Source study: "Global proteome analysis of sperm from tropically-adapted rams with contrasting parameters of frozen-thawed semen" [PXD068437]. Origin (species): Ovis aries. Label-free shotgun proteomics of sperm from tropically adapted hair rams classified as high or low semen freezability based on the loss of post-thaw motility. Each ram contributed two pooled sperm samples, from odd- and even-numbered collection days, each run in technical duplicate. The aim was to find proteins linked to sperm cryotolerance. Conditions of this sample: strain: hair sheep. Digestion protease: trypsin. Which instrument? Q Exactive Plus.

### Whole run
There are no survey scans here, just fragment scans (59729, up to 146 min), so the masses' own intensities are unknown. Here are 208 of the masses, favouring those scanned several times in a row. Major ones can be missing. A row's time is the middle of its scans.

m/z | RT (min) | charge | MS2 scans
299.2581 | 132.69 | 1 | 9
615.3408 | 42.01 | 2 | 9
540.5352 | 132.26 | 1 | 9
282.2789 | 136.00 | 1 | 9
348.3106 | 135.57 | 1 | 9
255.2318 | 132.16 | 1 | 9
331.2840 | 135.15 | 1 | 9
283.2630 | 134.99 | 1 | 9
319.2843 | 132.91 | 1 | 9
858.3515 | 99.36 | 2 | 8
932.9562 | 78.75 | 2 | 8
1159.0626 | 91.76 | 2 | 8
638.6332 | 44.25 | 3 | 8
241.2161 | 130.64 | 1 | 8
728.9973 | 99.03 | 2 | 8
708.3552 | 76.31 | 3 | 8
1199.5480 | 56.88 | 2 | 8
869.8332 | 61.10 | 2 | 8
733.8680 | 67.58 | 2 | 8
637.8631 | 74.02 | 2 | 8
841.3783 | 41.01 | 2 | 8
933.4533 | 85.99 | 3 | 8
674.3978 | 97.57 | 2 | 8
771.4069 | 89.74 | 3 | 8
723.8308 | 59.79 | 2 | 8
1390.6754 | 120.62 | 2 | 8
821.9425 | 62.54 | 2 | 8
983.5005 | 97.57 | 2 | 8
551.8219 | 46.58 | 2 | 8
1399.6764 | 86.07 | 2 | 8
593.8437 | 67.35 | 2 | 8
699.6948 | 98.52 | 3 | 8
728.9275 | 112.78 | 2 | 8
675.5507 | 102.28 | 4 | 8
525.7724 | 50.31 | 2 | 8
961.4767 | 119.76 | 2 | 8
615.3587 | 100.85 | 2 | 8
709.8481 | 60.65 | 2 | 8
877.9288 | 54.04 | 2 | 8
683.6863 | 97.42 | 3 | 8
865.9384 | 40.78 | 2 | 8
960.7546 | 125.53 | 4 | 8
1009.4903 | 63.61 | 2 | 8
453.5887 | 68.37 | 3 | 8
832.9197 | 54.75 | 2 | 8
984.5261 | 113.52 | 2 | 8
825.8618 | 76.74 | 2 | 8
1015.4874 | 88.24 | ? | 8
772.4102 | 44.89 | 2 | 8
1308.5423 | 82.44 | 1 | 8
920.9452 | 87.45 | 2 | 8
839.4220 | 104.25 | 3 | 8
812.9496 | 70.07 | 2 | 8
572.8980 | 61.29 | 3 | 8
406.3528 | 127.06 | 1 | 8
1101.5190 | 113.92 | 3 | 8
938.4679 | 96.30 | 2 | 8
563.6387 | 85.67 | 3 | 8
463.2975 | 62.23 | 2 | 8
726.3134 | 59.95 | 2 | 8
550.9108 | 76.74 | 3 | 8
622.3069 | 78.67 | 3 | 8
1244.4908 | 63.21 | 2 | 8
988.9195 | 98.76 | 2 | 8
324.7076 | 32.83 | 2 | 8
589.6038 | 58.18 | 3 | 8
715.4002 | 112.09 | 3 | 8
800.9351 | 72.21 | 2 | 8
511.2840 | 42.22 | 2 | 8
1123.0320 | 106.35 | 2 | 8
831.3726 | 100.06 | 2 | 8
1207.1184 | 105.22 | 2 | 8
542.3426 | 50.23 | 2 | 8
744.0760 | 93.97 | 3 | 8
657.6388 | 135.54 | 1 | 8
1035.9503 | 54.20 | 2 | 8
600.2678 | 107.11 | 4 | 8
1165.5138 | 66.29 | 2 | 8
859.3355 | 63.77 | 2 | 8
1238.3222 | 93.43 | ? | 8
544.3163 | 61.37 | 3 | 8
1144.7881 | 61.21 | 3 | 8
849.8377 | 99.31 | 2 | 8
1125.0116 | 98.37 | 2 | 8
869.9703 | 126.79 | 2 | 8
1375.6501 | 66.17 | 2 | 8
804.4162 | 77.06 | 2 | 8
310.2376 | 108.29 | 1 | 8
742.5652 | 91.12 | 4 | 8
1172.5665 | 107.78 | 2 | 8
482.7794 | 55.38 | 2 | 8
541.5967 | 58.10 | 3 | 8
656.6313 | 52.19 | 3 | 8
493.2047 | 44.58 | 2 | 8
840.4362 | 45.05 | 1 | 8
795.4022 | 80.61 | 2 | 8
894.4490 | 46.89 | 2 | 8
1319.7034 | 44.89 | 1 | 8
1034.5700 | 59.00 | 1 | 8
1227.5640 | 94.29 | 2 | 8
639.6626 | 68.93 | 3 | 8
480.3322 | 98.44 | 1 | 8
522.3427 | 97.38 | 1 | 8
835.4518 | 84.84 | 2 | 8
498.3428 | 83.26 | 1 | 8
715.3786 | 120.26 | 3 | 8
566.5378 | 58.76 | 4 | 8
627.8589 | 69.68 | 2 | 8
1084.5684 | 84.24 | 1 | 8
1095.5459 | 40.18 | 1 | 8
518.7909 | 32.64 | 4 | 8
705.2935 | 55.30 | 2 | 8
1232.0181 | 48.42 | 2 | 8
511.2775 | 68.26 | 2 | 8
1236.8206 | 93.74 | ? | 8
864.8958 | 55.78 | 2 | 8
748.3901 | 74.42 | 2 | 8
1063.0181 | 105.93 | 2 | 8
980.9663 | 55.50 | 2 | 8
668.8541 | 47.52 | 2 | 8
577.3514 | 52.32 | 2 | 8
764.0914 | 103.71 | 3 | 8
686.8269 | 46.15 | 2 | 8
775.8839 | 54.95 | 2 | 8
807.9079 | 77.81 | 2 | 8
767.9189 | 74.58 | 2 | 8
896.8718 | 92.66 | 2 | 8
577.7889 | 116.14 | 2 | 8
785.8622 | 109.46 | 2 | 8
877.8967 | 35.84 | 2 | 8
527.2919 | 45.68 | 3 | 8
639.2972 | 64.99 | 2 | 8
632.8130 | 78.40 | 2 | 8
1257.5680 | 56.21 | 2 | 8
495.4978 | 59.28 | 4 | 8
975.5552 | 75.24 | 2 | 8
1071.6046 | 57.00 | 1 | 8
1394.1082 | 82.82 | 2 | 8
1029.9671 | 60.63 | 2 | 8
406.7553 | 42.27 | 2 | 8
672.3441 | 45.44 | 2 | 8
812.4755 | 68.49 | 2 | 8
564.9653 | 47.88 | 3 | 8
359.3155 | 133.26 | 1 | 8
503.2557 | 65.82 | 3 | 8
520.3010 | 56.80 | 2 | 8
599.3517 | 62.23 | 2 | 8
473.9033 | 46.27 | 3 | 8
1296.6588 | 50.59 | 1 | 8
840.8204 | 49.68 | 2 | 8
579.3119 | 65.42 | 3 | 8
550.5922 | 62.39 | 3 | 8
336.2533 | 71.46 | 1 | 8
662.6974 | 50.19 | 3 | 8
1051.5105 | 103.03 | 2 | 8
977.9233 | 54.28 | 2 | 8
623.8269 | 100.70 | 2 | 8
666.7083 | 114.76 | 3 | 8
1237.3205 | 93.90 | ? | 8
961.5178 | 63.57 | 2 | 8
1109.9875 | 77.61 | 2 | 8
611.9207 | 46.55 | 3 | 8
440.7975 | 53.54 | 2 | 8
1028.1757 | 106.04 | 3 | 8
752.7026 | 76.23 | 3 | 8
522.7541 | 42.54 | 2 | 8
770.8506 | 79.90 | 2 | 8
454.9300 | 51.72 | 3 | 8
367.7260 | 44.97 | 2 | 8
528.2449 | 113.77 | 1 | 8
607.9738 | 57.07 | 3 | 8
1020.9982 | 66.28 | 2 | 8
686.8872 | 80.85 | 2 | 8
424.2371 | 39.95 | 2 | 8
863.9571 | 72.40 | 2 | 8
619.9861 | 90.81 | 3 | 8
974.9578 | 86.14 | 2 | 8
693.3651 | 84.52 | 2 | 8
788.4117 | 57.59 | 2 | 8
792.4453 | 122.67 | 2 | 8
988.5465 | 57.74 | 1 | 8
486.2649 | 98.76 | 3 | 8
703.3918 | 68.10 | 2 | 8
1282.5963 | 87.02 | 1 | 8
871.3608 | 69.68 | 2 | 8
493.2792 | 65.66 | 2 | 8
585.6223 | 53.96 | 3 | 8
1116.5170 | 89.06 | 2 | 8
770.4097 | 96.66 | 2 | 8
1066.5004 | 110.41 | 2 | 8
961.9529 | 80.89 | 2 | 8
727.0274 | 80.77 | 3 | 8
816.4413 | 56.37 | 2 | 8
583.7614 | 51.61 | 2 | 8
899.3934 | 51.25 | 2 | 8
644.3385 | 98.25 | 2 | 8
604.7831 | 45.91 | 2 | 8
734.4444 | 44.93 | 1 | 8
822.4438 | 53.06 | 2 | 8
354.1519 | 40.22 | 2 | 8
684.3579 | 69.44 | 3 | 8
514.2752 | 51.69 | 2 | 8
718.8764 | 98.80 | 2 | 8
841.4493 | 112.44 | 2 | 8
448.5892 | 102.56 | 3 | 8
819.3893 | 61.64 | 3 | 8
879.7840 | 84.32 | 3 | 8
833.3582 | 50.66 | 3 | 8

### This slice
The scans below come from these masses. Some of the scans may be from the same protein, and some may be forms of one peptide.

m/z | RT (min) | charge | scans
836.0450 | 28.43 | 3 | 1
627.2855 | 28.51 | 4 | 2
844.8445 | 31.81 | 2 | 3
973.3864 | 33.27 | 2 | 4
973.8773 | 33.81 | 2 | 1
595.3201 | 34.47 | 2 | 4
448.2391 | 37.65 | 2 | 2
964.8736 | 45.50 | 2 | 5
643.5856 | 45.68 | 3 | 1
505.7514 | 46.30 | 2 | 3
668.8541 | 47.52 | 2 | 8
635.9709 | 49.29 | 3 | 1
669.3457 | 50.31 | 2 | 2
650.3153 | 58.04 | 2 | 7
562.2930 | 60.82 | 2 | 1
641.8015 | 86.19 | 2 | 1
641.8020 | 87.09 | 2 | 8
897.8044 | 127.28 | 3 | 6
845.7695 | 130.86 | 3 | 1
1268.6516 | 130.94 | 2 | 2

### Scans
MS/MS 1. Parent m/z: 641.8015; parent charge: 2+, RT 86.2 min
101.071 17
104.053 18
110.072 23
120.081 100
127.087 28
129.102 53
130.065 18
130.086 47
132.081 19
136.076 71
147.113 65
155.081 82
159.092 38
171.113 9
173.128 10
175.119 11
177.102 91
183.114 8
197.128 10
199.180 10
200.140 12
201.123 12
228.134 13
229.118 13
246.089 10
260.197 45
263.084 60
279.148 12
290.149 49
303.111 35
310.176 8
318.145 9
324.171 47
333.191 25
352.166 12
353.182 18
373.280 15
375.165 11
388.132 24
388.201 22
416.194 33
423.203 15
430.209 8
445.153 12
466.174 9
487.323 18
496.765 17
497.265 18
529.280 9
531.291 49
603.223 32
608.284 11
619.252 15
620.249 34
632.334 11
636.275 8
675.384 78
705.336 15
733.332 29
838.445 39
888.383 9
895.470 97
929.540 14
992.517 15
Explained peaks:
104.053 → immonium M
120.081 → immonium F
127.087 → int. PG-CO
129.102 → y1-H2O
130.086 → y1-NH3
136.076 → immonium Y
147.113 → y1
155.081 → int. PG
200.140 → int. NI-CO
228.134 → int. NI
246.089 → int. MN
260.197 → y2
263.084 → a2
303.111 → int. GMN
318.145 → int. PGY
373.280 → y3
375.165 → int. PGYG
388.132 → b3
416.194 → int. GMNI
445.153 → b4
466.174 → int. YGMN
487.323 → y4
496.765 → y9²⁺
497.265 → y9²⁺ iso1
620.249 → int. PGYGMN
675.384 → y6
838.445 → y7
895.470 → y8
992.517 → y9
Suggested sequence: C[Pyro-carbamidomethyl]FPGYGMNILK 75%
Protein: Zona pellucida binding protein (ZPBP, A0AC11BD33), if the peptide is right

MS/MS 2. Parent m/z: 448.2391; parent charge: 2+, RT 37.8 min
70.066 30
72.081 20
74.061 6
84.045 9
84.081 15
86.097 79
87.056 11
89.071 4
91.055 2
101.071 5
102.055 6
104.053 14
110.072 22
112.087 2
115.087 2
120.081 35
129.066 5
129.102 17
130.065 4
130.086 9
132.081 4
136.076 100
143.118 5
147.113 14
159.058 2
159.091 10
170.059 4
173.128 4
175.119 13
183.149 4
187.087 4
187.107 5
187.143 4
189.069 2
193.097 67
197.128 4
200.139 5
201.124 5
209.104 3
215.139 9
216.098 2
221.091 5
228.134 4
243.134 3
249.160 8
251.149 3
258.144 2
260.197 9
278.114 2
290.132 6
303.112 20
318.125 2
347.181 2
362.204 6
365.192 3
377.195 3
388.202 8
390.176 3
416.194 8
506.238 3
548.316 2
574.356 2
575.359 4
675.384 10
Explained peaks: no ion series assigned
Suggested sequence: unidentified

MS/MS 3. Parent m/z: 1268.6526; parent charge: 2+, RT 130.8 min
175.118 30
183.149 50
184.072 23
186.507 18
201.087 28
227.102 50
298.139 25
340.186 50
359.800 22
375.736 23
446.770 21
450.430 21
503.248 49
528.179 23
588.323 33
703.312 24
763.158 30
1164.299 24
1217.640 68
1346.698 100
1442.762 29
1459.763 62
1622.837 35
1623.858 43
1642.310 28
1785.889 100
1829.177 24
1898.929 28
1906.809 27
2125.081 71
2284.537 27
Explained peaks:
175.118 → y1
201.087 → b2
227.102 → int. EP
298.139 → b3
340.186 → int. EPL
503.248 → int. PEIY
588.323 → y4
1217.640 → y10
1346.698 → y11
1442.762 → y12-NH3
1459.763 → y12
1622.837 → y13
1785.889 → y14
2125.081 → y17
Suggested sequence: AEPLPEIYYIEGTLQMVWINR via the M+1 peak 99%
Protein: Zona pellucida binding protein (ZPBP, A0AC11BD33)

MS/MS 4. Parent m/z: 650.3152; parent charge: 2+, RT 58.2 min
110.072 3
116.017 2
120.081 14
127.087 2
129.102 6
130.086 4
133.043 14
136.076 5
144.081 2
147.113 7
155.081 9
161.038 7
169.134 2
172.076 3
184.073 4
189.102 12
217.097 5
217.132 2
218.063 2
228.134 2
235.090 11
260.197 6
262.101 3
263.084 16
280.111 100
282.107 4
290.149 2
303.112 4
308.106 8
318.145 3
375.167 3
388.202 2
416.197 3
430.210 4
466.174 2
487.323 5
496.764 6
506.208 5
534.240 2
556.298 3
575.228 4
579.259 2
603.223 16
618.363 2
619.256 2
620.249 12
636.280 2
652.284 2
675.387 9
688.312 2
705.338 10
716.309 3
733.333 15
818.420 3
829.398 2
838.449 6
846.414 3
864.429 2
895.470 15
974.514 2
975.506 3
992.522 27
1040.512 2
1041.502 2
Explained peaks:
120.081 → immonium F
127.087 → int. PG-CO
129.102 → y1-H2O
130.086 → y1-NH3
133.043 → a1
136.076 → immonium Y
147.113 → y1
155.081 → int. PG
228.134 → int. NI
260.197 → y2
280.111 → a2
303.112 → int. GMN
308.106 → b2
318.145 → int. PGY
375.167 → int. PGYG
416.197 → int. GMNI
466.174 → int. YGMN
487.323 → y4
496.764 → y9²⁺
506.208 → int. PGYGM
618.363 → y5
620.249 → int. PGYGMN
675.387 → y6
838.449 → y7
895.470 → y8
992.522 → y9
Suggested sequence: C[Carbamidomethyl]FPGYGMNILK 99%
Protein: Zona pellucida binding protein (ZPBP, A0AC11BD33)

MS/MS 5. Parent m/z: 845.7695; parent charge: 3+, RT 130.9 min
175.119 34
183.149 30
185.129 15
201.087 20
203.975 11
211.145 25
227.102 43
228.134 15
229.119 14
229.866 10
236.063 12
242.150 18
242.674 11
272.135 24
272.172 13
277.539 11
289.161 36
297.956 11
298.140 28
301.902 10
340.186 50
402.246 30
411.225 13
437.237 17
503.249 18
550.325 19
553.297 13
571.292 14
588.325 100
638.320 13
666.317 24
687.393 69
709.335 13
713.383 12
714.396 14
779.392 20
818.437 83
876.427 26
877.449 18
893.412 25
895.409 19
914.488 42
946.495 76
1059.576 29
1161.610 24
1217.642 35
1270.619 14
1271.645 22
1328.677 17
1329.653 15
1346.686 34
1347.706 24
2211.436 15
Explained peaks:
175.119 → y1
183.149 → int. PL-CO
201.087 → b2
211.145 → int. PL
227.102 → int. EP
228.134 → int. IN
242.150 → int. LQ
272.135 → y2-NH3
289.161 → y2
298.140 → b3
340.186 → int. EPL
402.246 → y3
411.225 → b4
437.237 → int. EPLP
503.249 → int. PEIY
550.325 → int. PLPEI
553.297 → int. IYYI
571.292 → y4-NH3
588.325 → y4
666.317 → int. PEIYY
687.393 → y5
713.383 → int. PLPEIY
779.392 → int. PEIYYI
818.437 → y6
946.495 → y7
1059.576 → y8
1217.642 → y10
1328.677 → y11-H2O
1329.653 → y11-NH3
1346.686 → y11
Suggested sequence: AEPLPEIYYIEGTLQMVWINR 99%
Protein: Zona pellucida binding protein (ZPBP, A0AC11BD33)

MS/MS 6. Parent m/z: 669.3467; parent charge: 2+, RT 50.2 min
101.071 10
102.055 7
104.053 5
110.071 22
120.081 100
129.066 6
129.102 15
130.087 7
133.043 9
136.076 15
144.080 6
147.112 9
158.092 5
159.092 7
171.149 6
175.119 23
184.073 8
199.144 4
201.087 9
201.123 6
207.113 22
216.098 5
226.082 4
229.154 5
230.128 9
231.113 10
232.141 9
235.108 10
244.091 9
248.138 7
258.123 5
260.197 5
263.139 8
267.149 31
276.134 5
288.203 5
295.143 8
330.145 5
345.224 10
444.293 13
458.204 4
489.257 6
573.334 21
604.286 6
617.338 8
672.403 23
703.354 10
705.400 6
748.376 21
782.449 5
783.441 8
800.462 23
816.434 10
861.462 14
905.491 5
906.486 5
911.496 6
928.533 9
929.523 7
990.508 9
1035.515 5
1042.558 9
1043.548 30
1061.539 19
Explained peaks:
101.071 → immonium Q
102.055 → immonium E
120.081 → immonium F
158.092 → y1-NH3
175.119 → y1
216.098 → int. N[Deamidated]Q-CO
232.141 → y2
244.091 → int. N[Deamidated]Q
267.149 → a2
295.143 → b2
345.224 → y3
444.293 → y4
573.334 → y5
672.403 → y6
782.449 → y7-H2O
783.441 → y7-NH3
800.462 → y7
911.496 → y8-NH3
1043.548 → y9
Suggested sequence: FFN[Deamidated]QQVEVLGR 98%
Protein: Zona pellucida binding protein (ZPBP, A0AC11BD33)

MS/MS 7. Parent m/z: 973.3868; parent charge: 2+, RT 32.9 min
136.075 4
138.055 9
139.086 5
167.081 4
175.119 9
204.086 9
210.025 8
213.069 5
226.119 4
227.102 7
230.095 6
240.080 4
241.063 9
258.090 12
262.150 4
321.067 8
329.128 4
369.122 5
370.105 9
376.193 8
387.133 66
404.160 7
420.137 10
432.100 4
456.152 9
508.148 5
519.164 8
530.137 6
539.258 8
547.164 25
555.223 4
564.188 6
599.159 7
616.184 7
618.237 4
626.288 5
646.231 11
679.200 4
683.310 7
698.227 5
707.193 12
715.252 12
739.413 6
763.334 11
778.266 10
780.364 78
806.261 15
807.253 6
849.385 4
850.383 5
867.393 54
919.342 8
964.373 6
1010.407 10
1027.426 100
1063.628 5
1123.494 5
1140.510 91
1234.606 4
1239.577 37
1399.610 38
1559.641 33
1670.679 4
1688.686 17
Explained peaks:
136.075 → immonium Y
175.119 → y1
227.102 → int. PE
230.095 → a2
240.080 → b2-H2O
258.090 → b2
262.150 → y2
321.067 → int. C[Carbamidomethyl]C[Carbamidomethyl]
369.122 → b3-H2O
376.193 → y3
387.133 → b3
420.137 → int. C[Carbamidomethyl]C[Carbamidomethyl]V
539.258 → y4
547.164 → b4
626.288 → y5
646.231 → int. PEC[Carbamidomethyl]C[Carbamidomethyl]V
679.200 → a5
683.310 → y6
707.193 → b5
763.334 → y7-NH3
778.266 → a6
780.364 → y7
806.261 → b6
849.385 → y8-H2O
867.393 → y8
919.342 → b7
964.373 → precursor-H2O²⁺
1010.407 → y9-NH3
1027.426 → y9
1140.510 → y10
1239.577 → y11
1399.610 → y12
1559.641 → y13
1670.679 → y14-H2O
1688.686 → y14
Suggested sequence: C[Carbamidomethyl]PEC[Carbamidomethyl]C[Carbamidomethyl]VIC[Carbamidomethyl]SPGSYNSR 99%
Protein: Zona pellucida binding protein (ZPBP, A0AC11BD33)

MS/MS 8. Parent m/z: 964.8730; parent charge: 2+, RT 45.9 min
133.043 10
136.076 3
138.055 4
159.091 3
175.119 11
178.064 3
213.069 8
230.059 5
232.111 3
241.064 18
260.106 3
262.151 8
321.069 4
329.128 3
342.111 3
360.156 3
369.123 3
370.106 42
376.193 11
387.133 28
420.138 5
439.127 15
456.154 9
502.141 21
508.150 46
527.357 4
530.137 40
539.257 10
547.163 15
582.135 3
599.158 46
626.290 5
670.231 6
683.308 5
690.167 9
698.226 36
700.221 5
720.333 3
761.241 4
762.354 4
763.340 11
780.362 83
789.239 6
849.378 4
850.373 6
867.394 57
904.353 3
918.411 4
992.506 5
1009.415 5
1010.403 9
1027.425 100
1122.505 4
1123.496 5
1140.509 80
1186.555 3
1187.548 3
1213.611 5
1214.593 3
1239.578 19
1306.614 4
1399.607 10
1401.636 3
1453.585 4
Compared with scan 7, the neutral mass is about 17.03 Da lighter. Shared peaks include scan 7's y5, y6, y7, y8, y9, y10, y11 and y12. Shifted by that mass: that scan's b2 to 241.064, b3 to 370.106, b4 to 530.137, b5 to 690.167, b6 to 789.239.
Explained peaks:
133.043 → immonium C(cam)
136.076 → immonium Y
175.119 → y1
213.069 → a2
232.111 → int. C[Carbamidomethyl]V-CO
241.064 → b2
260.106 → int. C[Carbamidomethyl]V
262.151 → y2
321.069 → int. C[Carbamidomethyl]C[Carbamidomethyl]
342.111 → a3
369.123 → int. PEC[Carbamidomethyl]-H2O
370.106 → b3
376.193 → y3
387.133 → int. PEC[Carbamidomethyl]
420.138 → int. C[Carbamidomethyl]C[Carbamidomethyl]V
502.141 → a4
530.137 → b4
539.257 → y4
547.163 → int. PEC[Carbamidomethyl]C[Carbamidomethyl]
626.290 → y5
683.308 → y6
690.167 → b5
761.241 → a6
762.354 → y7-H2O
763.340 → y7-NH3
780.362 → y7
789.239 → b6
849.378 → y8-H2O
850.373 → y8-NH3
867.394 → y8
1009.415 → y9-H2O
1010.403 → y9-NH3
1027.425 → y9
1122.505 → y10-H2O
1140.509 → y10
1239.578 → y11
1399.607 → y12
Suggested sequence: C[Pyro-carbamidomethyl]PEC[Carbamidomethyl]C[Carbamidomethyl]VIC[Carbamidomethyl]SPGSYNSR 75%
Protein: Zona pellucida binding protein (ZPBP, A0AC11BD33), if the peptide is right

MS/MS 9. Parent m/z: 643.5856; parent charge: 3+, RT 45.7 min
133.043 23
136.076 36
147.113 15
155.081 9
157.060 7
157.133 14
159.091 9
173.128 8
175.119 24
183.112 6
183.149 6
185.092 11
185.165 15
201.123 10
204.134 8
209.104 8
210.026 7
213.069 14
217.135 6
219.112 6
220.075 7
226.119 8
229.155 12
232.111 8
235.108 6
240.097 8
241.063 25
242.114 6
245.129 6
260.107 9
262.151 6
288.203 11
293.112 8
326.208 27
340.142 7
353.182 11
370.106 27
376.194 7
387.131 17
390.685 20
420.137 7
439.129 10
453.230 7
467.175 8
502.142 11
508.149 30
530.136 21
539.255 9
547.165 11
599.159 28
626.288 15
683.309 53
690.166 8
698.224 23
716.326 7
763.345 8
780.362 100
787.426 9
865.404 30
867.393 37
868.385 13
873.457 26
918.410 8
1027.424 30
Compared with scan 7, this peptide measures about 17.02 Da lighter. Recurring here: that scan's y2, y3, y4, y5, y6, y7, y8 and y9. Shifted by that mass: that scan's b2 to 241.063, b3 to 370.106, b4 to 530.136, b5 to 690.166.
Explained peaks:
133.043 → immonium C(cam)
136.076 → immonium Y
155.081 → int. PG
175.119 → y1
185.092 → int. SP
213.069 → a2
232.111 → int. C[Carbamidomethyl]V-CO
241.063 → b2
242.114 → int. SPG
260.107 → int. C[Carbamidomethyl]V
262.151 → y2
370.106 → b3
376.194 → y3
387.131 → int. PEC[Carbamidomethyl]
390.685 → y7²⁺
420.137 → int. C[Carbamidomethyl]C[Carbamidomethyl]V
502.142 → a4
530.136 → b4
539.255 → y4
547.165 → int. PEC[Carbamidomethyl]C[Carbamidomethyl]
626.288 → y5
683.309 → y6
690.166 → b5
780.362 → y7
867.393 → y8
1027.424 → y9
Suggested sequence: C[Pyro-carbamidomethyl]PEC[Carbamidomethyl]C[Carbamidomethyl]VIC[Carbamidomethyl]SPGSYNSR 75%
Protein: Zona pellucida binding protein (ZPBP, A0AC11BD33), if the peptide is right

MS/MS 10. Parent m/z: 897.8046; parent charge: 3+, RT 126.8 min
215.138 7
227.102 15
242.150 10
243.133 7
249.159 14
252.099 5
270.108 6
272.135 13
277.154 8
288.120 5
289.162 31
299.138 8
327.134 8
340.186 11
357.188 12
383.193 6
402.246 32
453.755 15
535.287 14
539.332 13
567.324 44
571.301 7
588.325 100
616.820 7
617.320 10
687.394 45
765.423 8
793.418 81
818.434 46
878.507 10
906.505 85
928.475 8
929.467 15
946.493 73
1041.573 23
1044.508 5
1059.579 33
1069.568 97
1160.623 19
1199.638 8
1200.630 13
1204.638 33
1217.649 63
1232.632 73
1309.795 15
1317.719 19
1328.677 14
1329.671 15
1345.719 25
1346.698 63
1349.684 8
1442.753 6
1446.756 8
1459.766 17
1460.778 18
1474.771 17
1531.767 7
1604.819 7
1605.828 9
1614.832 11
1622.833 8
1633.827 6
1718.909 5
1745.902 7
Relative to scan 5, this peptide measures about 156.11 Da heavier. The peaks in common include scan 5's y3, y4, y5, y6, y7, y8, y10 and y11. Shifted by that mass: scan 5's b2 to 357.188 (b3 here), b4 to 567.324 (b5 here).
Explained peaks:
215.138 → int. TL
227.102 → int. EP
242.150 → int. LQ
243.133 → int. EI
249.159 → int. IY-CO
270.108 → int. EGT-H2O
272.135 → y2-NH3
277.154 → int. IY
288.120 → int. EGT
289.162 → y2
299.138 → int. YY-CO
327.134 → int. YY
340.186 → int. EPL
357.188 → b3
402.246 → y3
453.755 → b8²⁺
535.287 → b9²⁺
539.332 → a5
567.324 → b5
571.301 → y4-NH3
588.325 → y4
616.820 → b10²⁺
617.320 → b10²⁺ iso1
687.394 → y5
765.423 → a7
793.418 → b7
818.434 → y6
878.507 → a8
906.505 → b8
928.475 → b16-H2O²⁺
929.467 → y7-NH3
946.493 → y7
1041.573 → a9
1059.579 → y8
1069.568 → b9
1160.623 → y9
1199.638 → y10-H2O
1200.630 → y10-NH3
1204.638 → a10
1217.649 → y10
1232.632 → b10
1317.719 → a11
1328.677 → b11-NH3
1329.671 → y11-NH3
1345.719 → b11
1346.698 → y11
1442.753 → y12-NH3
1459.766 → y12
1460.778 → y12 iso1
1531.767 → b13
1604.819 → y13-H2O
1605.828 → y13-H2O iso1
1622.833 → y13
1745.902 → b15
Suggested sequence: RAEPLPEIYYIEGTLQMVWINR 99%
Protein: Zona pellucida binding protein (ZPBP, A0AC11BD33)

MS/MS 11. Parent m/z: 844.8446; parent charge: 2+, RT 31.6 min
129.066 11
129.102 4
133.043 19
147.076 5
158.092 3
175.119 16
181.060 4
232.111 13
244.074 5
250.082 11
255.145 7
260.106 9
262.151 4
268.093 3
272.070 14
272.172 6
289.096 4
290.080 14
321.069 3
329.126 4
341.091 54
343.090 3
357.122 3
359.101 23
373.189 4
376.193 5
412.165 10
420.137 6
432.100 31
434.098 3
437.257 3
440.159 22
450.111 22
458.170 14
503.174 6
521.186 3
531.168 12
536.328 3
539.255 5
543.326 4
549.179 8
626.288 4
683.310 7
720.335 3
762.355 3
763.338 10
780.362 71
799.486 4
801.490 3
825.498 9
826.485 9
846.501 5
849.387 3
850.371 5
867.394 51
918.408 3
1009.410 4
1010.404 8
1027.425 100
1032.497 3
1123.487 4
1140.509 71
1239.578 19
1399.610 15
Against scan 7, the neutral mass is about 257.08 Da lighter. The peaks in common include scan 7's y5, y6, y7, y8, y9, y10, y11 and y12. Shifted by that mass: scan 7's b4 to 290.080 (b2 here), b5 to 450.111 (b3 here), b6 to 549.179 (b4 here).
Explained peaks:
133.043 → immonium C(cam)
158.092 → y1-NH3
175.119 → y1
232.111 → int. C[Carbamidomethyl]V-CO
260.106 → int. C[Carbamidomethyl]V
262.151 → y2
272.070 → b2-H2O
290.080 → b2
321.069 → int. C[Carbamidomethyl]C[Carbamidomethyl]
373.189 → int. C[Carbamidomethyl]VI
376.193 → y3
420.137 → int. C[Carbamidomethyl]C[Carbamidomethyl]V
432.100 → b3-H2O
450.111 → b3
521.186 → a4
531.168 → b4-H2O
539.255 → y4
549.179 → b4
626.288 → y5
683.310 → y6
762.355 → y7-H2O
763.338 → y7-NH3
780.362 → y7
849.387 → y8-H2O
850.371 → y8-NH3
867.394 → y8
1009.410 → y9-H2O
1010.404 → y9-NH3
1027.425 → y9
1123.487 → y10-NH3
1140.509 → y10
1239.578 → y11
1399.610 → y12
Suggested sequence: EC[Carbamidomethyl]C[Carbamidomethyl]VIC[Carbamidomethyl]SPGSYNSR 99%
Protein: Zona pellucida binding protein (ZPBP, A0AC11BD33)

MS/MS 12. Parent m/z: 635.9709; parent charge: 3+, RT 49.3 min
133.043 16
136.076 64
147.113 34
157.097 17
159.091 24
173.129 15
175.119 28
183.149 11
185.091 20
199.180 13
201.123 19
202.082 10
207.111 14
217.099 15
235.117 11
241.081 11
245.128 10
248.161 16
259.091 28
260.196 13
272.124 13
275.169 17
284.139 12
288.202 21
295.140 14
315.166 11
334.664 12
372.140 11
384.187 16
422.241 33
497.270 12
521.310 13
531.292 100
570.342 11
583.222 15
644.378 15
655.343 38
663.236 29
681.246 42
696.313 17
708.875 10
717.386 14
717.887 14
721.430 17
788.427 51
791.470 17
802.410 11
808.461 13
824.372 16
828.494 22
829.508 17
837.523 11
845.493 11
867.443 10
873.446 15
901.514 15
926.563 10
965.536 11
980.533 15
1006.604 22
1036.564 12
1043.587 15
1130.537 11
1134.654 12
Explained peaks:
133.043 → immonium C(cam)
147.113 → y1
201.123 → y2-NH3
275.169 → y3
422.241 → y4
521.310 → y5
583.222 → b5
696.313 → b6
721.430 → y7
808.461 → y8
824.372 → b7
867.443 → y15²⁺
Suggested sequence: DGIHC[Carbamidomethyl]LQC[Carbamidomethyl]NSSLVFGAK 99%
Protein: Zona pellucida binding protein (ZPBP, A0AC11BD33)

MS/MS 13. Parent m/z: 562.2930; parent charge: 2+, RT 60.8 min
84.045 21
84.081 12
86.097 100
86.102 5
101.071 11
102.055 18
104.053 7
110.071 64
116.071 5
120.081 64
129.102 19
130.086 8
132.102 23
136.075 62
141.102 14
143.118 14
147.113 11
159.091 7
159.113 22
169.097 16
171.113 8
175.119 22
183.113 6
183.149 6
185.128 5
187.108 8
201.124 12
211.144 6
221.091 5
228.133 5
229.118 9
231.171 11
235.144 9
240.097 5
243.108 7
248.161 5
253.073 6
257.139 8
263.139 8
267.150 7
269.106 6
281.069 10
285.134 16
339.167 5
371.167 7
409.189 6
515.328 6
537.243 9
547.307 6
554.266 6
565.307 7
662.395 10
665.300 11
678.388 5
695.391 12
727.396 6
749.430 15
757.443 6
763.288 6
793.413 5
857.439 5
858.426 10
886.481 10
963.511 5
Explained peaks:
84.045 → immonium E-H2O
86.097 → immonium L/I
101.071 → immonium Q
102.055 → immonium E
120.081 → immonium F
132.102 → y1
231.171 → y2
267.150 → a2
371.167 → int. NQQ
409.189 → b3
537.243 → b4
665.300 → b5
Suggested sequence: FFNQQVEVL 65%
Protein: Zona pellucida binding protein (ZPBP, A0AC11BD33), if the peptide is right

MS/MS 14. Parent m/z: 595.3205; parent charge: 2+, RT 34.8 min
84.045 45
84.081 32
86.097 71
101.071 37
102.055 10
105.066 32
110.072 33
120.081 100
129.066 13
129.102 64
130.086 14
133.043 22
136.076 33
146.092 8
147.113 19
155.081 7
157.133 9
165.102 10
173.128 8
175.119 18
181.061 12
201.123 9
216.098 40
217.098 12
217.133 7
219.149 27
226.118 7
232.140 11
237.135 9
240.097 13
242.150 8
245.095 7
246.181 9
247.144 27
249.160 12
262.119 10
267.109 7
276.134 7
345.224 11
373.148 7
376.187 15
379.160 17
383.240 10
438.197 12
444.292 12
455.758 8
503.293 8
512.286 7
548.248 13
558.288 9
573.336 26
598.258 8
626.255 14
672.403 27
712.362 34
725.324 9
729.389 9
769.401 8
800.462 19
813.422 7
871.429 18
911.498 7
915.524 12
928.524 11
Compared with scan 6, the neutral mass is about 148.05 Da lighter. Shared peaks include that scan's y1, y2, y3, y4, y5, y6 and y7.
Explained peaks:
84.045 → immonium E-H2O
86.097 → immonium L/I
101.071 → immonium Q
102.055 → immonium E
120.081 → immonium F
175.119 → y1
232.140 → y2
245.095 → b2-NH3
262.119 → b2
345.224 → y3
373.148 → b3-NH3
444.292 → y4
455.758 → y8-H2O²⁺
573.336 → y5
672.403 → y6
800.462 → y7
911.498 → y8-NH3
928.524 → y8
Suggested sequence: FNQQVEVLGR 99%
Protein: Zona pellucida binding protein (ZPBP, A0AC11BD33)

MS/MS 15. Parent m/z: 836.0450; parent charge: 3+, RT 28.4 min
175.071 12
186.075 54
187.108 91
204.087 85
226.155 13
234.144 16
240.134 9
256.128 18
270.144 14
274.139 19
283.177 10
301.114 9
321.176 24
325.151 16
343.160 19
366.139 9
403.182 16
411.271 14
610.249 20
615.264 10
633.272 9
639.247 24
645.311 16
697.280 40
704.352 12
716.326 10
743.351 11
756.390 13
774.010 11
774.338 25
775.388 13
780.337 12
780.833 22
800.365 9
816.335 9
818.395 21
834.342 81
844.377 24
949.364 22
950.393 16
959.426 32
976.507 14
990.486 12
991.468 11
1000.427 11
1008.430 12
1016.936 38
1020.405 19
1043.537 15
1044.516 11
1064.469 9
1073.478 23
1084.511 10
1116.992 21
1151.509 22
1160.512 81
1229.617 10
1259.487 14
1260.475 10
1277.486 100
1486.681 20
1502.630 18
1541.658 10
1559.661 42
Explained peaks:
175.071 → int. SS
187.108 → b2
226.155 → int. PK
234.144 → y2
256.128 → b3-H2O
274.139 → b3
283.177 → int. KGP
321.176 → y3
343.160 → b4-H2O
403.182 → int. SSLD
411.271 → int. KGPK
610.249 → y5
639.247 → y11²⁺
697.280 → y6
774.010 → y21³⁺
774.338 → y21³⁺ iso1
780.337 → y14²⁺
780.833 → y14²⁺ iso1
816.335 → y7-H2O
834.342 → y7
844.377 → y15²⁺
949.364 → y8
959.426 → y17²⁺
1008.430 → y18-NH3²⁺
1016.936 → y18²⁺
1020.405 → y9
1064.469 → y19-H2O²⁺
1073.478 → y19²⁺
1084.511 → b11-NH3
1116.992 → y20²⁺
1151.509 → y21-H2O²⁺
1160.512 → y21²⁺
1259.487 → y11-H2O
1277.486 → y11
1502.630 → y13
1541.658 → y14-H2O
1559.661 → y14
Suggested sequence: SVSSLDTEKGPKPC[Carbamidomethyl]ADHSC[Carbamidomethyl]ESSK 99%
Protein: Zona pellucida binding protein (ZPBP, A0AC11BD33)

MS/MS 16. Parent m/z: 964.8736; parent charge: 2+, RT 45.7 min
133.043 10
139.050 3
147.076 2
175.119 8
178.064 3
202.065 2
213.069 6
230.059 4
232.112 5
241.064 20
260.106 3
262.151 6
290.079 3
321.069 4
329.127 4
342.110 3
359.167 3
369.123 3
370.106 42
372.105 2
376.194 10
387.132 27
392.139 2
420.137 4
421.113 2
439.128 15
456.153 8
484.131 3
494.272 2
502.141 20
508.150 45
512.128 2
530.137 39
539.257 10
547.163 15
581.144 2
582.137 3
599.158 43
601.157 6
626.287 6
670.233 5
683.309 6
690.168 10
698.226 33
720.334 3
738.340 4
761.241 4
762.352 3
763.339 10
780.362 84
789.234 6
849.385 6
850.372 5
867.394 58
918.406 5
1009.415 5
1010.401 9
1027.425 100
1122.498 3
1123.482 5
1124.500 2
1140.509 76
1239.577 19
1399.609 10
Compared with scan 7, this peptide measures about 17.03 Da lighter. Recurring here: that scan's y5, y6, y7, y8, y9, y10, y11 and y12. Shifted by that mass: scan 7's b2 to 241.064, b3 to 370.106, b4 to 530.137, b5 to 690.168, b6 to 789.234.
Explained peaks:
133.043 → immonium C(cam)
175.119 → y1
213.069 → a2
232.112 → int. C[Carbamidomethyl]V-CO
241.064 → b2
260.106 → int. C[Carbamidomethyl]V
262.151 → y2
290.079 → int. EC[Carbamidomethyl]
321.069 → int. C[Carbamidomethyl]C[Carbamidomethyl]
342.110 → a3
359.167 → y3-NH3
369.123 → int. PEC[Carbamidomethyl]-H2O
370.106 → b3
376.194 → y3
387.132 → int. PEC[Carbamidomethyl]
420.137 → int. C[Carbamidomethyl]C[Carbamidomethyl]V
502.141 → a4
512.128 → b4-H2O
530.137 → b4
539.257 → y4
547.163 → int. PEC[Carbamidomethyl]C[Carbamidomethyl]
626.287 → y5
683.309 → y6
690.168 → b5
761.241 → a6
762.352 → y7-H2O
763.339 → y7-NH3
780.362 → y7
789.234 → b6
849.385 → y8-H2O
850.372 → y8-NH3
867.394 → y8
1009.415 → y9-H2O
1010.401 → y9-NH3
1027.425 → y9
1122.498 → y10-H2O
1123.482 → y10-NH3
1140.509 → y10
1239.577 → y11
1399.609 → y12
Suggested sequence: C[Pyro-carbamidomethyl]PEC[Carbamidomethyl]C[Carbamidomethyl]VIC[Carbamidomethyl]SPGSYNSR 75%
Protein: Zona pellucida binding protein (ZPBP, A0AC11BD33), if the peptide is right

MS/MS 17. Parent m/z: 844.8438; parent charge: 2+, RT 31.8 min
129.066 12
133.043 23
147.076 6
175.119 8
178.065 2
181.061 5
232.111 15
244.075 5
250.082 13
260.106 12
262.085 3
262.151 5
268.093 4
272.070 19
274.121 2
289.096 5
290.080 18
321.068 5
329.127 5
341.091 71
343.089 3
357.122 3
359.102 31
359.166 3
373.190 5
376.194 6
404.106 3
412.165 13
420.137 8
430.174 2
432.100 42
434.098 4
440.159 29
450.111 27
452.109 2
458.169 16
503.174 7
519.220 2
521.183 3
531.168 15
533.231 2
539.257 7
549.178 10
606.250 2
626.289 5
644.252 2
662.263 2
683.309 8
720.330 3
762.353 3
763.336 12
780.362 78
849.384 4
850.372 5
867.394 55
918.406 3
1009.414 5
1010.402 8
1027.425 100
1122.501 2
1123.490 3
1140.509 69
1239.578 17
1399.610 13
Same precursor as scan 11 and at about the same time. The peaks in common include that scan's y5, y6, y7, y8, y9, y10, y11 and y12.
Explained peaks:
133.043 → immonium C(cam)
175.119 → y1
232.111 → int. C[Carbamidomethyl]V-CO
260.106 → int. C[Carbamidomethyl]V
262.085 → a2
262.151 → y2
272.070 → b2-H2O
274.121 → int. IC[Carbamidomethyl]
290.080 → b2
321.068 → int. C[Carbamidomethyl]C[Carbamidomethyl]
359.166 → y3-NH3
373.190 → int. C[Carbamidomethyl]VI
376.194 → y3
420.137 → int. C[Carbamidomethyl]C[Carbamidomethyl]V
432.100 → b3-H2O
450.111 → b3
519.220 → int. PGSYN
521.183 → a4
531.168 → b4-H2O
539.257 → y4
549.178 → b4
606.250 → int. PGSYNS
626.289 → y5
644.252 → b5-H2O
662.263 → b5
683.309 → y6
762.353 → y7-H2O
763.336 → y7-NH3
780.362 → y7
849.384 → y8-H2O
850.372 → y8-NH3
867.394 → y8
1009.414 → y9-H2O
1010.402 → y9-NH3
1027.425 → y9
1122.501 → y10-H2O
1123.490 → y10-NH3
1140.509 → y10
1239.578 → y11
1399.610 → y12
Suggested sequence: EC[Carbamidomethyl]C[Carbamidomethyl]VIC[Carbamidomethyl]SPGSYNSR 99%
Protein: Zona pellucida binding protein (ZPBP, A0AC11BD33)

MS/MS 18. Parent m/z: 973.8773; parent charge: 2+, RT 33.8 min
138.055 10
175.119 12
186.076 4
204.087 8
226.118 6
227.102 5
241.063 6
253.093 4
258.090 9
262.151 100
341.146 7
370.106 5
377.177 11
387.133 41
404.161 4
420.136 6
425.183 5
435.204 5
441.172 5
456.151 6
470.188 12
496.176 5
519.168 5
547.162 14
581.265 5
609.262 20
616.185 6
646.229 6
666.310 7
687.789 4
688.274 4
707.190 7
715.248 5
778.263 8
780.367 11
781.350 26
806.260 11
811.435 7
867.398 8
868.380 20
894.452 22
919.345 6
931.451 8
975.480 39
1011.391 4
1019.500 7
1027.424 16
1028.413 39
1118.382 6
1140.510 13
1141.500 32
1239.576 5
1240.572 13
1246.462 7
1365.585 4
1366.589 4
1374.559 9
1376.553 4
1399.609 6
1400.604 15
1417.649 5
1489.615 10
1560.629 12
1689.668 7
Against scan 7, this peptide measures about 0.98 Da heavier. Shared peaks include scan 7's b2, b3, b4, b5, b6, b7, y1 and y2. Shifted by that mass: scan 7's y3 to 377.177, y7 to 781.350, y8 to 868.380, y9 to 1028.413, y10 to 1141.500.
Explained peaks:
175.119 → y1
227.102 → int. PE
258.090 → b2
262.151 → y2
377.177 → y3
387.133 → b3
420.136 → int. C[Carbamidomethyl]C[Carbamidomethyl]V
519.168 → a4
547.162 → b4
609.262 → y5-H2O
646.229 → int. PEC[Carbamidomethyl]C[Carbamidomethyl]V
707.190 → b5
778.263 → a6
781.350 → y7
806.260 → b6
868.380 → y8
919.345 → b7
1011.391 → y9-NH3
1028.413 → y9
1141.500 → y10
1240.572 → y11
1400.604 → y12
1560.629 → y13
1689.668 → y14
Suggested sequence: C[Carbamidomethyl]PEC[Carbamidomethyl]C[Carbamidomethyl]VIC[Carbamidomethyl]SPGSYN[Deamidated]SR 99%
Protein: Zona pellucida binding protein (ZPBP, A0AC11BD33)

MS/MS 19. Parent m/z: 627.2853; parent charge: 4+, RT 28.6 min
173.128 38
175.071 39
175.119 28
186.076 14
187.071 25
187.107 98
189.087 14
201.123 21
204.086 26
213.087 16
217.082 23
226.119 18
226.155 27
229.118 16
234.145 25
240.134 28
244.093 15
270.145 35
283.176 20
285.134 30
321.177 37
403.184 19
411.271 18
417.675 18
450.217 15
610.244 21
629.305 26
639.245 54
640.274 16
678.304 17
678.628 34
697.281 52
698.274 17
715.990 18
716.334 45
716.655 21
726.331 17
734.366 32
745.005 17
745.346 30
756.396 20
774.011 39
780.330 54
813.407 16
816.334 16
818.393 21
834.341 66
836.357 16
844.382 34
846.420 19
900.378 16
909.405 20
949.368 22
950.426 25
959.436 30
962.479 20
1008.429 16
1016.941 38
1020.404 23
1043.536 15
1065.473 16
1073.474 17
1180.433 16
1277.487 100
The same neutral mass as scan 15, at another charge and at about the same time. Recurring here: that scan's y11, y11²⁺, y14²⁺, y15²⁺, y17²⁺, y18²⁺, y19²⁺ and y21³⁺.
Explained peaks:
173.128 → int. SL-CO
175.071 → int. SS
187.071 → int. AD
187.107 → b2
189.087 → int. DT-CO
201.123 → int. SL
217.082 → int. DT
226.155 → int. PK
229.118 → int. LD
234.145 → y2
283.176 → int. KGP
321.177 → y3
403.184 → int. SSLD
411.271 → int. KGPK
417.675 → y7²⁺
450.217 → y4
610.244 → y5
639.245 → y11²⁺
678.304 → y18³⁺
697.281 → y6
715.990 → y19³⁺
745.005 → y20³⁺
774.011 → y21³⁺
780.330 → y14²⁺
816.334 → y7-H2O
834.341 → y7
844.382 → y15²⁺
900.378 → y16-NH3²⁺
949.368 → y8
950.426 → y17-H2O²⁺
959.436 → y17²⁺
1008.429 → y18-NH3²⁺
1016.941 → y18²⁺
1020.404 → y9
1073.474 → y19²⁺
1180.433 → y10
1277.487 → y11
Suggested sequence: SVSSLDTEKGPKPC[Carbamidomethyl]ADHSC[Carbamidomethyl]ESSK 99%
Protein: Zona pellucida binding protein (ZPBP, A0AC11BD33)

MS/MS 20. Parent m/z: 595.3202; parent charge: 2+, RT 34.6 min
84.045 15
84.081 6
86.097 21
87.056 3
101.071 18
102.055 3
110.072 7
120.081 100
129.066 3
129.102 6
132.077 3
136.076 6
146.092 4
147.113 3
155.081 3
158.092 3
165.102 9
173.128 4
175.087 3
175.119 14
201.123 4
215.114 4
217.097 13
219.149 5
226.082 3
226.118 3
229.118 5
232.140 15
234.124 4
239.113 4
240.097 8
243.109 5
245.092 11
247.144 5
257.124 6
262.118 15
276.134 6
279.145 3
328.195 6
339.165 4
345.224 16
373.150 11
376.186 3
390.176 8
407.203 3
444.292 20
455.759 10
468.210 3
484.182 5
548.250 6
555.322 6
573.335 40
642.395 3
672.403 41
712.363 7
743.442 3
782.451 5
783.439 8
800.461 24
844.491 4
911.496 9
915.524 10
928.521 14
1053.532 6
The same precursor as scan 14 and at about the same time. Recurring here: that scan's y1, y2, y3, y4, y5, y6, y7 and y8.
Explained peaks:
84.045 → immonium E-H2O
86.097 → immonium L/I
87.056 → immonium N
101.071 → immonium Q
102.055 → immonium E
120.081 → immonium F
158.092 → y1-NH3
175.119 → y1
201.123 → int. VE-CO
215.114 → y2-NH3
229.118 → int. VE
232.140 → y2
234.124 → a2
243.109 → int. NQ
245.092 → b2-NH3
257.124 → int. QQ
262.118 → b2
328.195 → y3-NH3
345.224 → y3
373.150 → b3-NH3
390.176 → b3
444.292 → y4
455.759 → y8-H2O²⁺
555.322 → y5-H2O
573.335 → y5
672.403 → y6
782.451 → y7-H2O
783.439 → y7-NH3
800.461 → y7
911.496 → y8-NH3
928.521 → y8
Suggested sequence: FNQQVEVLGR 99%
Protein: Zona pellucida binding protein (ZPBP, A0AC11BD33)

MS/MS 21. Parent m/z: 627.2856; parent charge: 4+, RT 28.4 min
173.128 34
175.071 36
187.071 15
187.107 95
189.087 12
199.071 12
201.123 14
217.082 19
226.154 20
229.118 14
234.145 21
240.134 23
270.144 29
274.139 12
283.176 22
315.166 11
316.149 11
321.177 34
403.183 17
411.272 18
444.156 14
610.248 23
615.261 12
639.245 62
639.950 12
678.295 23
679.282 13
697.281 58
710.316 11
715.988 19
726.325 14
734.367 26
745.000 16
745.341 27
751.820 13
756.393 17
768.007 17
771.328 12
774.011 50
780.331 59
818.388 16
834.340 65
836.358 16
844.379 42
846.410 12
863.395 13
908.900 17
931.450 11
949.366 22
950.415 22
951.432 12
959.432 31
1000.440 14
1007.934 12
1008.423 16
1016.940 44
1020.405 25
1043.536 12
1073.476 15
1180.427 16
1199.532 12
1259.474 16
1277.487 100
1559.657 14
The same neutral mass as scan 15, at another charge and at about the same time. Recurring here: that scan's y11²⁺, y14, y14²⁺, y15²⁺, y17²⁺, y18²⁺, y19²⁺ and y21³⁺.
Explained peaks:
173.128 → int. SL-CO
175.071 → int. SS
187.071 → int. AD
187.107 → b2
189.087 → int. DT-CO
199.071 → int. DT-H2O
201.123 → int. SL
217.082 → int. DT
226.154 → int. PK
229.118 → int. LD
234.145 → y2
274.139 → b3
283.176 → int. KGP
315.166 → int. EKG
316.149 → int. SLD
321.177 → y3
403.183 → int. SSLD
411.272 → int. KGPK
444.156 → int. PC[Carbamidomethyl]AD
610.248 → y5
639.245 → y11²⁺
639.950 → y17³⁺
678.295 → y18³⁺
697.281 → y6
715.988 → y19³⁺
745.000 → y20³⁺
745.341 → y20³⁺ iso1
751.820 → y13²⁺
771.328 → y14-H2O²⁺
774.011 → y21³⁺
780.331 → y14²⁺
834.340 → y7
844.379 → y15²⁺
908.900 → y16²⁺
949.366 → y8
950.415 → y17-H2O²⁺
959.432 → y17²⁺
1007.934 → y18-H2O²⁺
1008.423 → y18-NH3²⁺
1016.940 → y18²⁺
1020.405 → y9
1073.476 → y19²⁺
1180.427 → y10
1259.474 → y11-H2O
1277.487 → y11
1559.657 → y14
Suggested sequence: SVSSLDTEKGPKPC[Carbamidomethyl]ADHSC[Carbamidomethyl]ESSK 99%
Protein: Zona pellucida binding protein (ZPBP, A0AC11BD33)

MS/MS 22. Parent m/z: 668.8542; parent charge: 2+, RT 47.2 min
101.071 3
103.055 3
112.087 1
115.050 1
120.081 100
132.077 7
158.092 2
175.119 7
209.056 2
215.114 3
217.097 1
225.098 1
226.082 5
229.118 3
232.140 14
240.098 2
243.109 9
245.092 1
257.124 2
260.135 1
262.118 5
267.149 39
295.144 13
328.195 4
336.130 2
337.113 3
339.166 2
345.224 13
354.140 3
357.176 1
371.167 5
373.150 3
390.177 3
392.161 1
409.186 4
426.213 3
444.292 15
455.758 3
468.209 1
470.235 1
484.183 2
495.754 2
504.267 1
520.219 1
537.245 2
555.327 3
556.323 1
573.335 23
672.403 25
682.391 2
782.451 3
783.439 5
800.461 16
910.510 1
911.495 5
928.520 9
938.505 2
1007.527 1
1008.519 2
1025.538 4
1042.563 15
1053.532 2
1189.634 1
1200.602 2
Compared with scan 6, the neutral mass is about 0.99 Da lighter. Shared peaks include scan 6's b2, y1, y2, y3, y4, y5, y6 and y7. Shifted by that mass: scan 6's y9 to 1042.563.
Explained peaks:
101.071 → immonium Q
112.087 → immonium R-NH3
120.081 → immonium F
158.092 → y1-NH3
175.119 → y1
215.114 → y2-NH3
229.118 → int. VE
232.140 → y2
243.109 → int. NQ
257.124 → int. QQ
262.118 → int. FN
267.149 → a2
295.144 → b2
328.195 → y3-NH3
339.166 → int. QVE-H2O
345.224 → y3
357.176 → int. QVE
371.167 → int. NQQ
390.177 → int. FNQ
392.161 → b3-NH3
409.186 → b3
444.292 → y4
455.758 → y8-H2O²⁺
470.235 → int. NQQV
520.219 → b4-NH3
537.245 → b4
555.327 → y5-H2O
573.335 → y5
672.403 → y6
782.451 → y7-H2O
783.439 → y7-NH3
800.461 → y7
910.510 → y8-H2O
911.495 → y8-NH3
928.520 → y8
1025.538 → y9-NH3
1042.563 → y9
1189.634 → y10
Suggested sequence: FFNQQVEVLGR 99%
Protein: Zona pellucida binding protein (ZPBP, A0AC11BD33)

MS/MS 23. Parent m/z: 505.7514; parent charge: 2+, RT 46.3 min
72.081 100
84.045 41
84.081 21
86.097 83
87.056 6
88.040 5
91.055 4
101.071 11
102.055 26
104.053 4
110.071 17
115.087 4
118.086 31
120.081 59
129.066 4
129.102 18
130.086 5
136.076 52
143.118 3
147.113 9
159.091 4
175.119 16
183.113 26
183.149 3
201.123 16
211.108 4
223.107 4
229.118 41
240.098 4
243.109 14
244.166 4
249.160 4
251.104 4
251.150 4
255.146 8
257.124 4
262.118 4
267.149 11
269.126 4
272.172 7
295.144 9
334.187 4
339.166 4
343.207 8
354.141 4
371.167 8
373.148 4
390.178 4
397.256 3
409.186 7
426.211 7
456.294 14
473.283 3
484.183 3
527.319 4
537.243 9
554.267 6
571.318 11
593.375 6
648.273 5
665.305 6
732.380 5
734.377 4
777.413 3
Relative to scan 22, the neutral mass is about 326.21 Da lighter. The peaks in common include scan 22's b2, b3 and b4. Moved by the same mass: that scan's y4 to 118.086 (y1 here).
Explained peaks:
72.081 → immonium V
84.045 → immonium E-H2O
87.056 → immonium N
101.071 → immonium Q
102.055 → immonium E
118.086 → y1
120.081 → immonium F
229.118 → y2-H2O
267.149 → a2
295.144 → b2
371.167 → int. NQQ
390.178 → int. FNQ
409.186 → b3
537.243 → b4
648.273 → b5-NH3
665.305 → b5
Suggested sequence: FFNQQVEV 95%
Protein: Zona pellucida binding protein (ZPBP, A0AC11BD33)

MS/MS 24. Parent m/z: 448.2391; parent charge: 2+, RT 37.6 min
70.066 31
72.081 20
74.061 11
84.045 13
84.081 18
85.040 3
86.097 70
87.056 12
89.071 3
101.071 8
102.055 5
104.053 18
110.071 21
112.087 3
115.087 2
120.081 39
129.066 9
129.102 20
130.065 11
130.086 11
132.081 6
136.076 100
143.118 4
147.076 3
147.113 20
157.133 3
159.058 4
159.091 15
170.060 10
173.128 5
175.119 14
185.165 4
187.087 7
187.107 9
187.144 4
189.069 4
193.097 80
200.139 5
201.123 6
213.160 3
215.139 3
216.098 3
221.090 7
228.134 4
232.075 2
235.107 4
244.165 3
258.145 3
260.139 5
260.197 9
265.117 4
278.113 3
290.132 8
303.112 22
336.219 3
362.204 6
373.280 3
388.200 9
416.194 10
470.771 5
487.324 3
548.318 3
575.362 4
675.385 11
Relative to scan 4, this peptide measures about 404.15 Da lighter. Shared peaks include scan 4's y1, y2, y4 and y6.
Explained peaks:
84.081 → immonium K-NH3
86.097 → immonium L/I
87.056 → immonium N
104.053 → immonium M
129.102 → y1-H2O
130.086 → y1-NH3
136.076 → immonium Y
147.113 → y1
189.069 → int. GM
193.097 → a2
200.139 → int. NI-CO
221.090 → b2
228.134 → int. NI
244.165 → y4²⁺
260.197 → y2
278.113 → b3
303.112 → int. GMN
373.280 → y3
416.194 → int. GMNI
487.324 → y4
675.385 → y6
Suggested sequence: GYGMNILK 80%
Protein: Zona pellucida binding protein (ZPBP, A0AC11BD33), if the peptide is right

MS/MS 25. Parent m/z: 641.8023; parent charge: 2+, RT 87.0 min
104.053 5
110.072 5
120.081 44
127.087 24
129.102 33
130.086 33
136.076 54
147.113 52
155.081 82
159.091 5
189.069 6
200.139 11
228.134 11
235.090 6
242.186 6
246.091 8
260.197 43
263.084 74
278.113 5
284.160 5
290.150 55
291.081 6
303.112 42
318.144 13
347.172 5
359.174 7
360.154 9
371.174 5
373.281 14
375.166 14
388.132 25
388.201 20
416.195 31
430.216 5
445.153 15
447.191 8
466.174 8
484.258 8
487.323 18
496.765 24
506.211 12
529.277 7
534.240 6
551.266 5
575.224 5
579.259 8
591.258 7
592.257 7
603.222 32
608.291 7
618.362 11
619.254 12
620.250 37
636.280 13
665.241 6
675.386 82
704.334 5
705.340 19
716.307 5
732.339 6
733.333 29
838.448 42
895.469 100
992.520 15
Compared with scan 4, the neutral mass is about 17.03 Da lighter. Shared peaks include scan 4's y2, y4, y5, y6, y7, y8, y9 and y9²⁺. Moved by the same mass: scan 4's b2 to 291.081.
Explained peaks:
104.053 → immonium M
120.081 → immonium F
127.087 → int. PG-CO
129.102 → y1-H2O
130.086 → y1-NH3
136.076 → immonium Y
147.113 → y1
155.081 → int. PG
189.069 → int. GM
200.139 → int. NI-CO
228.134 → int. NI
242.186 → y2-H2O
246.091 → int. MN
260.197 → y2
263.084 → a2
278.113 → int. GYG
291.081 → b2
303.112 → int. GMN
318.144 → int. PGY
359.174 → int. MNI
373.281 → y3
375.166 → int. PGYG
388.132 → b3
416.195 → int. GMNI
445.153 → b4
466.174 → int. YGMN
487.323 → y4
496.765 → y9²⁺
618.362 → y5
620.250 → int. PGYGMN
665.241 → b6
675.386 → y6
838.448 → y7
895.469 → y8
992.520 → y9
Suggested sequence: C[Pyro-carbamidomethyl]FPGYGMNILK 75%
Protein: Zona pellucida binding protein (ZPBP, A0AC11BD33), if the peptide is right

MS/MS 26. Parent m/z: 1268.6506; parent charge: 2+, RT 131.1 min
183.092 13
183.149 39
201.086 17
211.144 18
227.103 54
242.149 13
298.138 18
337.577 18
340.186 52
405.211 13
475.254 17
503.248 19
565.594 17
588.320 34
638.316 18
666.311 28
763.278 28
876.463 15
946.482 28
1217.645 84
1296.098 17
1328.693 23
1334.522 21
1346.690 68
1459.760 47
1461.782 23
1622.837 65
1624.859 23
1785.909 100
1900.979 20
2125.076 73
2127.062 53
Explained peaks:
183.149 → int. PL-CO
201.086 → b2
211.144 → int. PL
227.103 → int. EP
242.149 → int. LQ
298.138 → b3
340.186 → int. EPL
503.248 → int. PEIY
588.320 → y4
666.311 → int. PEIYY
946.482 → y7
1217.645 → y10
1328.693 → y11-H2O
1346.690 → y11
1459.760 → y12
1622.837 → y13
1785.909 → y14
2125.076 → y17
Suggested sequence: AEPLPEIYYIEGTLQMVWINR via the M+1 peak 99%
Protein: Zona pellucida binding protein (ZPBP, A0AC11BD33)

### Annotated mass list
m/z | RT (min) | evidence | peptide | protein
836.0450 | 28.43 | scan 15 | SVSSLDTEKGPKPC[Carbamidomethyl]ADHSC[Carbamidomethyl]ESSK | ZPBP
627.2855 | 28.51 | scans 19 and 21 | SVSSLDTEKGPKPC[Carbamidomethyl]ADHSC[Carbamidomethyl]ESSK | ZPBP
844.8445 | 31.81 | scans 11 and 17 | EC[Carbamidomethyl]C[Carbamidomethyl]VIC[Carbamidomethyl]SPGSYNSR | ZPBP
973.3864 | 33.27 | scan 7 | C[Carbamidomethyl]PEC[Carbamidomethyl]C[Carbamidomethyl]VIC[Carbamidomethyl]SPGSYNSR | ZPBP
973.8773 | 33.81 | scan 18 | C[Carbamidomethyl]PEC[Carbamidomethyl]C[Carbamidomethyl]VIC[Carbamidomethyl]SPGSYN[Deamidated]SR | ZPBP
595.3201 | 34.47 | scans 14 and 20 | FNQQVEVLGR | ZPBP
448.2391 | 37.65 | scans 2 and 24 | GYGMNILK (uncertain) | ZPBP, if the peptide is right
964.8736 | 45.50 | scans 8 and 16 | C[Pyro-carbamidomethyl]PEC[Carbamidomethyl]C[Carbamidomethyl]VIC[Carbamidomethyl]SPGSYNSR (uncertain) | ZPBP, if the peptide is right
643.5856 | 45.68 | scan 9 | C[Pyro-carbamidomethyl]PEC[Carbamidomethyl]C[Carbamidomethyl]VIC[Carbamidomethyl]SPGSYNSR (uncertain) | ZPBP, if the peptide is right
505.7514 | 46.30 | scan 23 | FFNQQVEV | ZPBP
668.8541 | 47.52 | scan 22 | FFNQQVEVLGR | ZPBP
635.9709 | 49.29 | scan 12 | DGIHC[Carbamidomethyl]LQC[Carbamidomethyl]NSSLVFGAK | ZPBP
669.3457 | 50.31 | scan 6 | FFN[Deamidated]QQVEVLGR | ZPBP
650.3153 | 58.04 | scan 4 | C[Carbamidomethyl]FPGYGMNILK | ZPBP
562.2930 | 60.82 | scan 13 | FFNQQVEVL (uncertain) | ZPBP, if the peptide is right
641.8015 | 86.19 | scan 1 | C[Pyro-carbamidomethyl]FPGYGMNILK (uncertain) | ZPBP, if the peptide is right
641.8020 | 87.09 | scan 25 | C[Pyro-carbamidomethyl]FPGYGMNILK (uncertain) | ZPBP, if the peptide is right
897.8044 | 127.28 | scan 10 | RAEPLPEIYYIEGTLQMVWINR | ZPBP
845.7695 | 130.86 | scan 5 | AEPLPEIYYIEGTLQMVWINR | ZPBP
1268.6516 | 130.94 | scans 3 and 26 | AEPLPEIYYIEGTLQMVWINR via the M+1 peak | ZPBP

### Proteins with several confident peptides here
- Scans 3, 4, 5, 6, 7, 10, 11, 12, 14, 15, 17, 18, 19, 20, 21, 22, 23 and 26: 10 peptides of Zona pellucida binding protein (ZPBP, A0AC11BD33). These scans cover residues 234-256, 268-311 and 315-347 of its 350 residues. Scans 1, 8, 9, 13, 16, 24 and 25 may belong here too.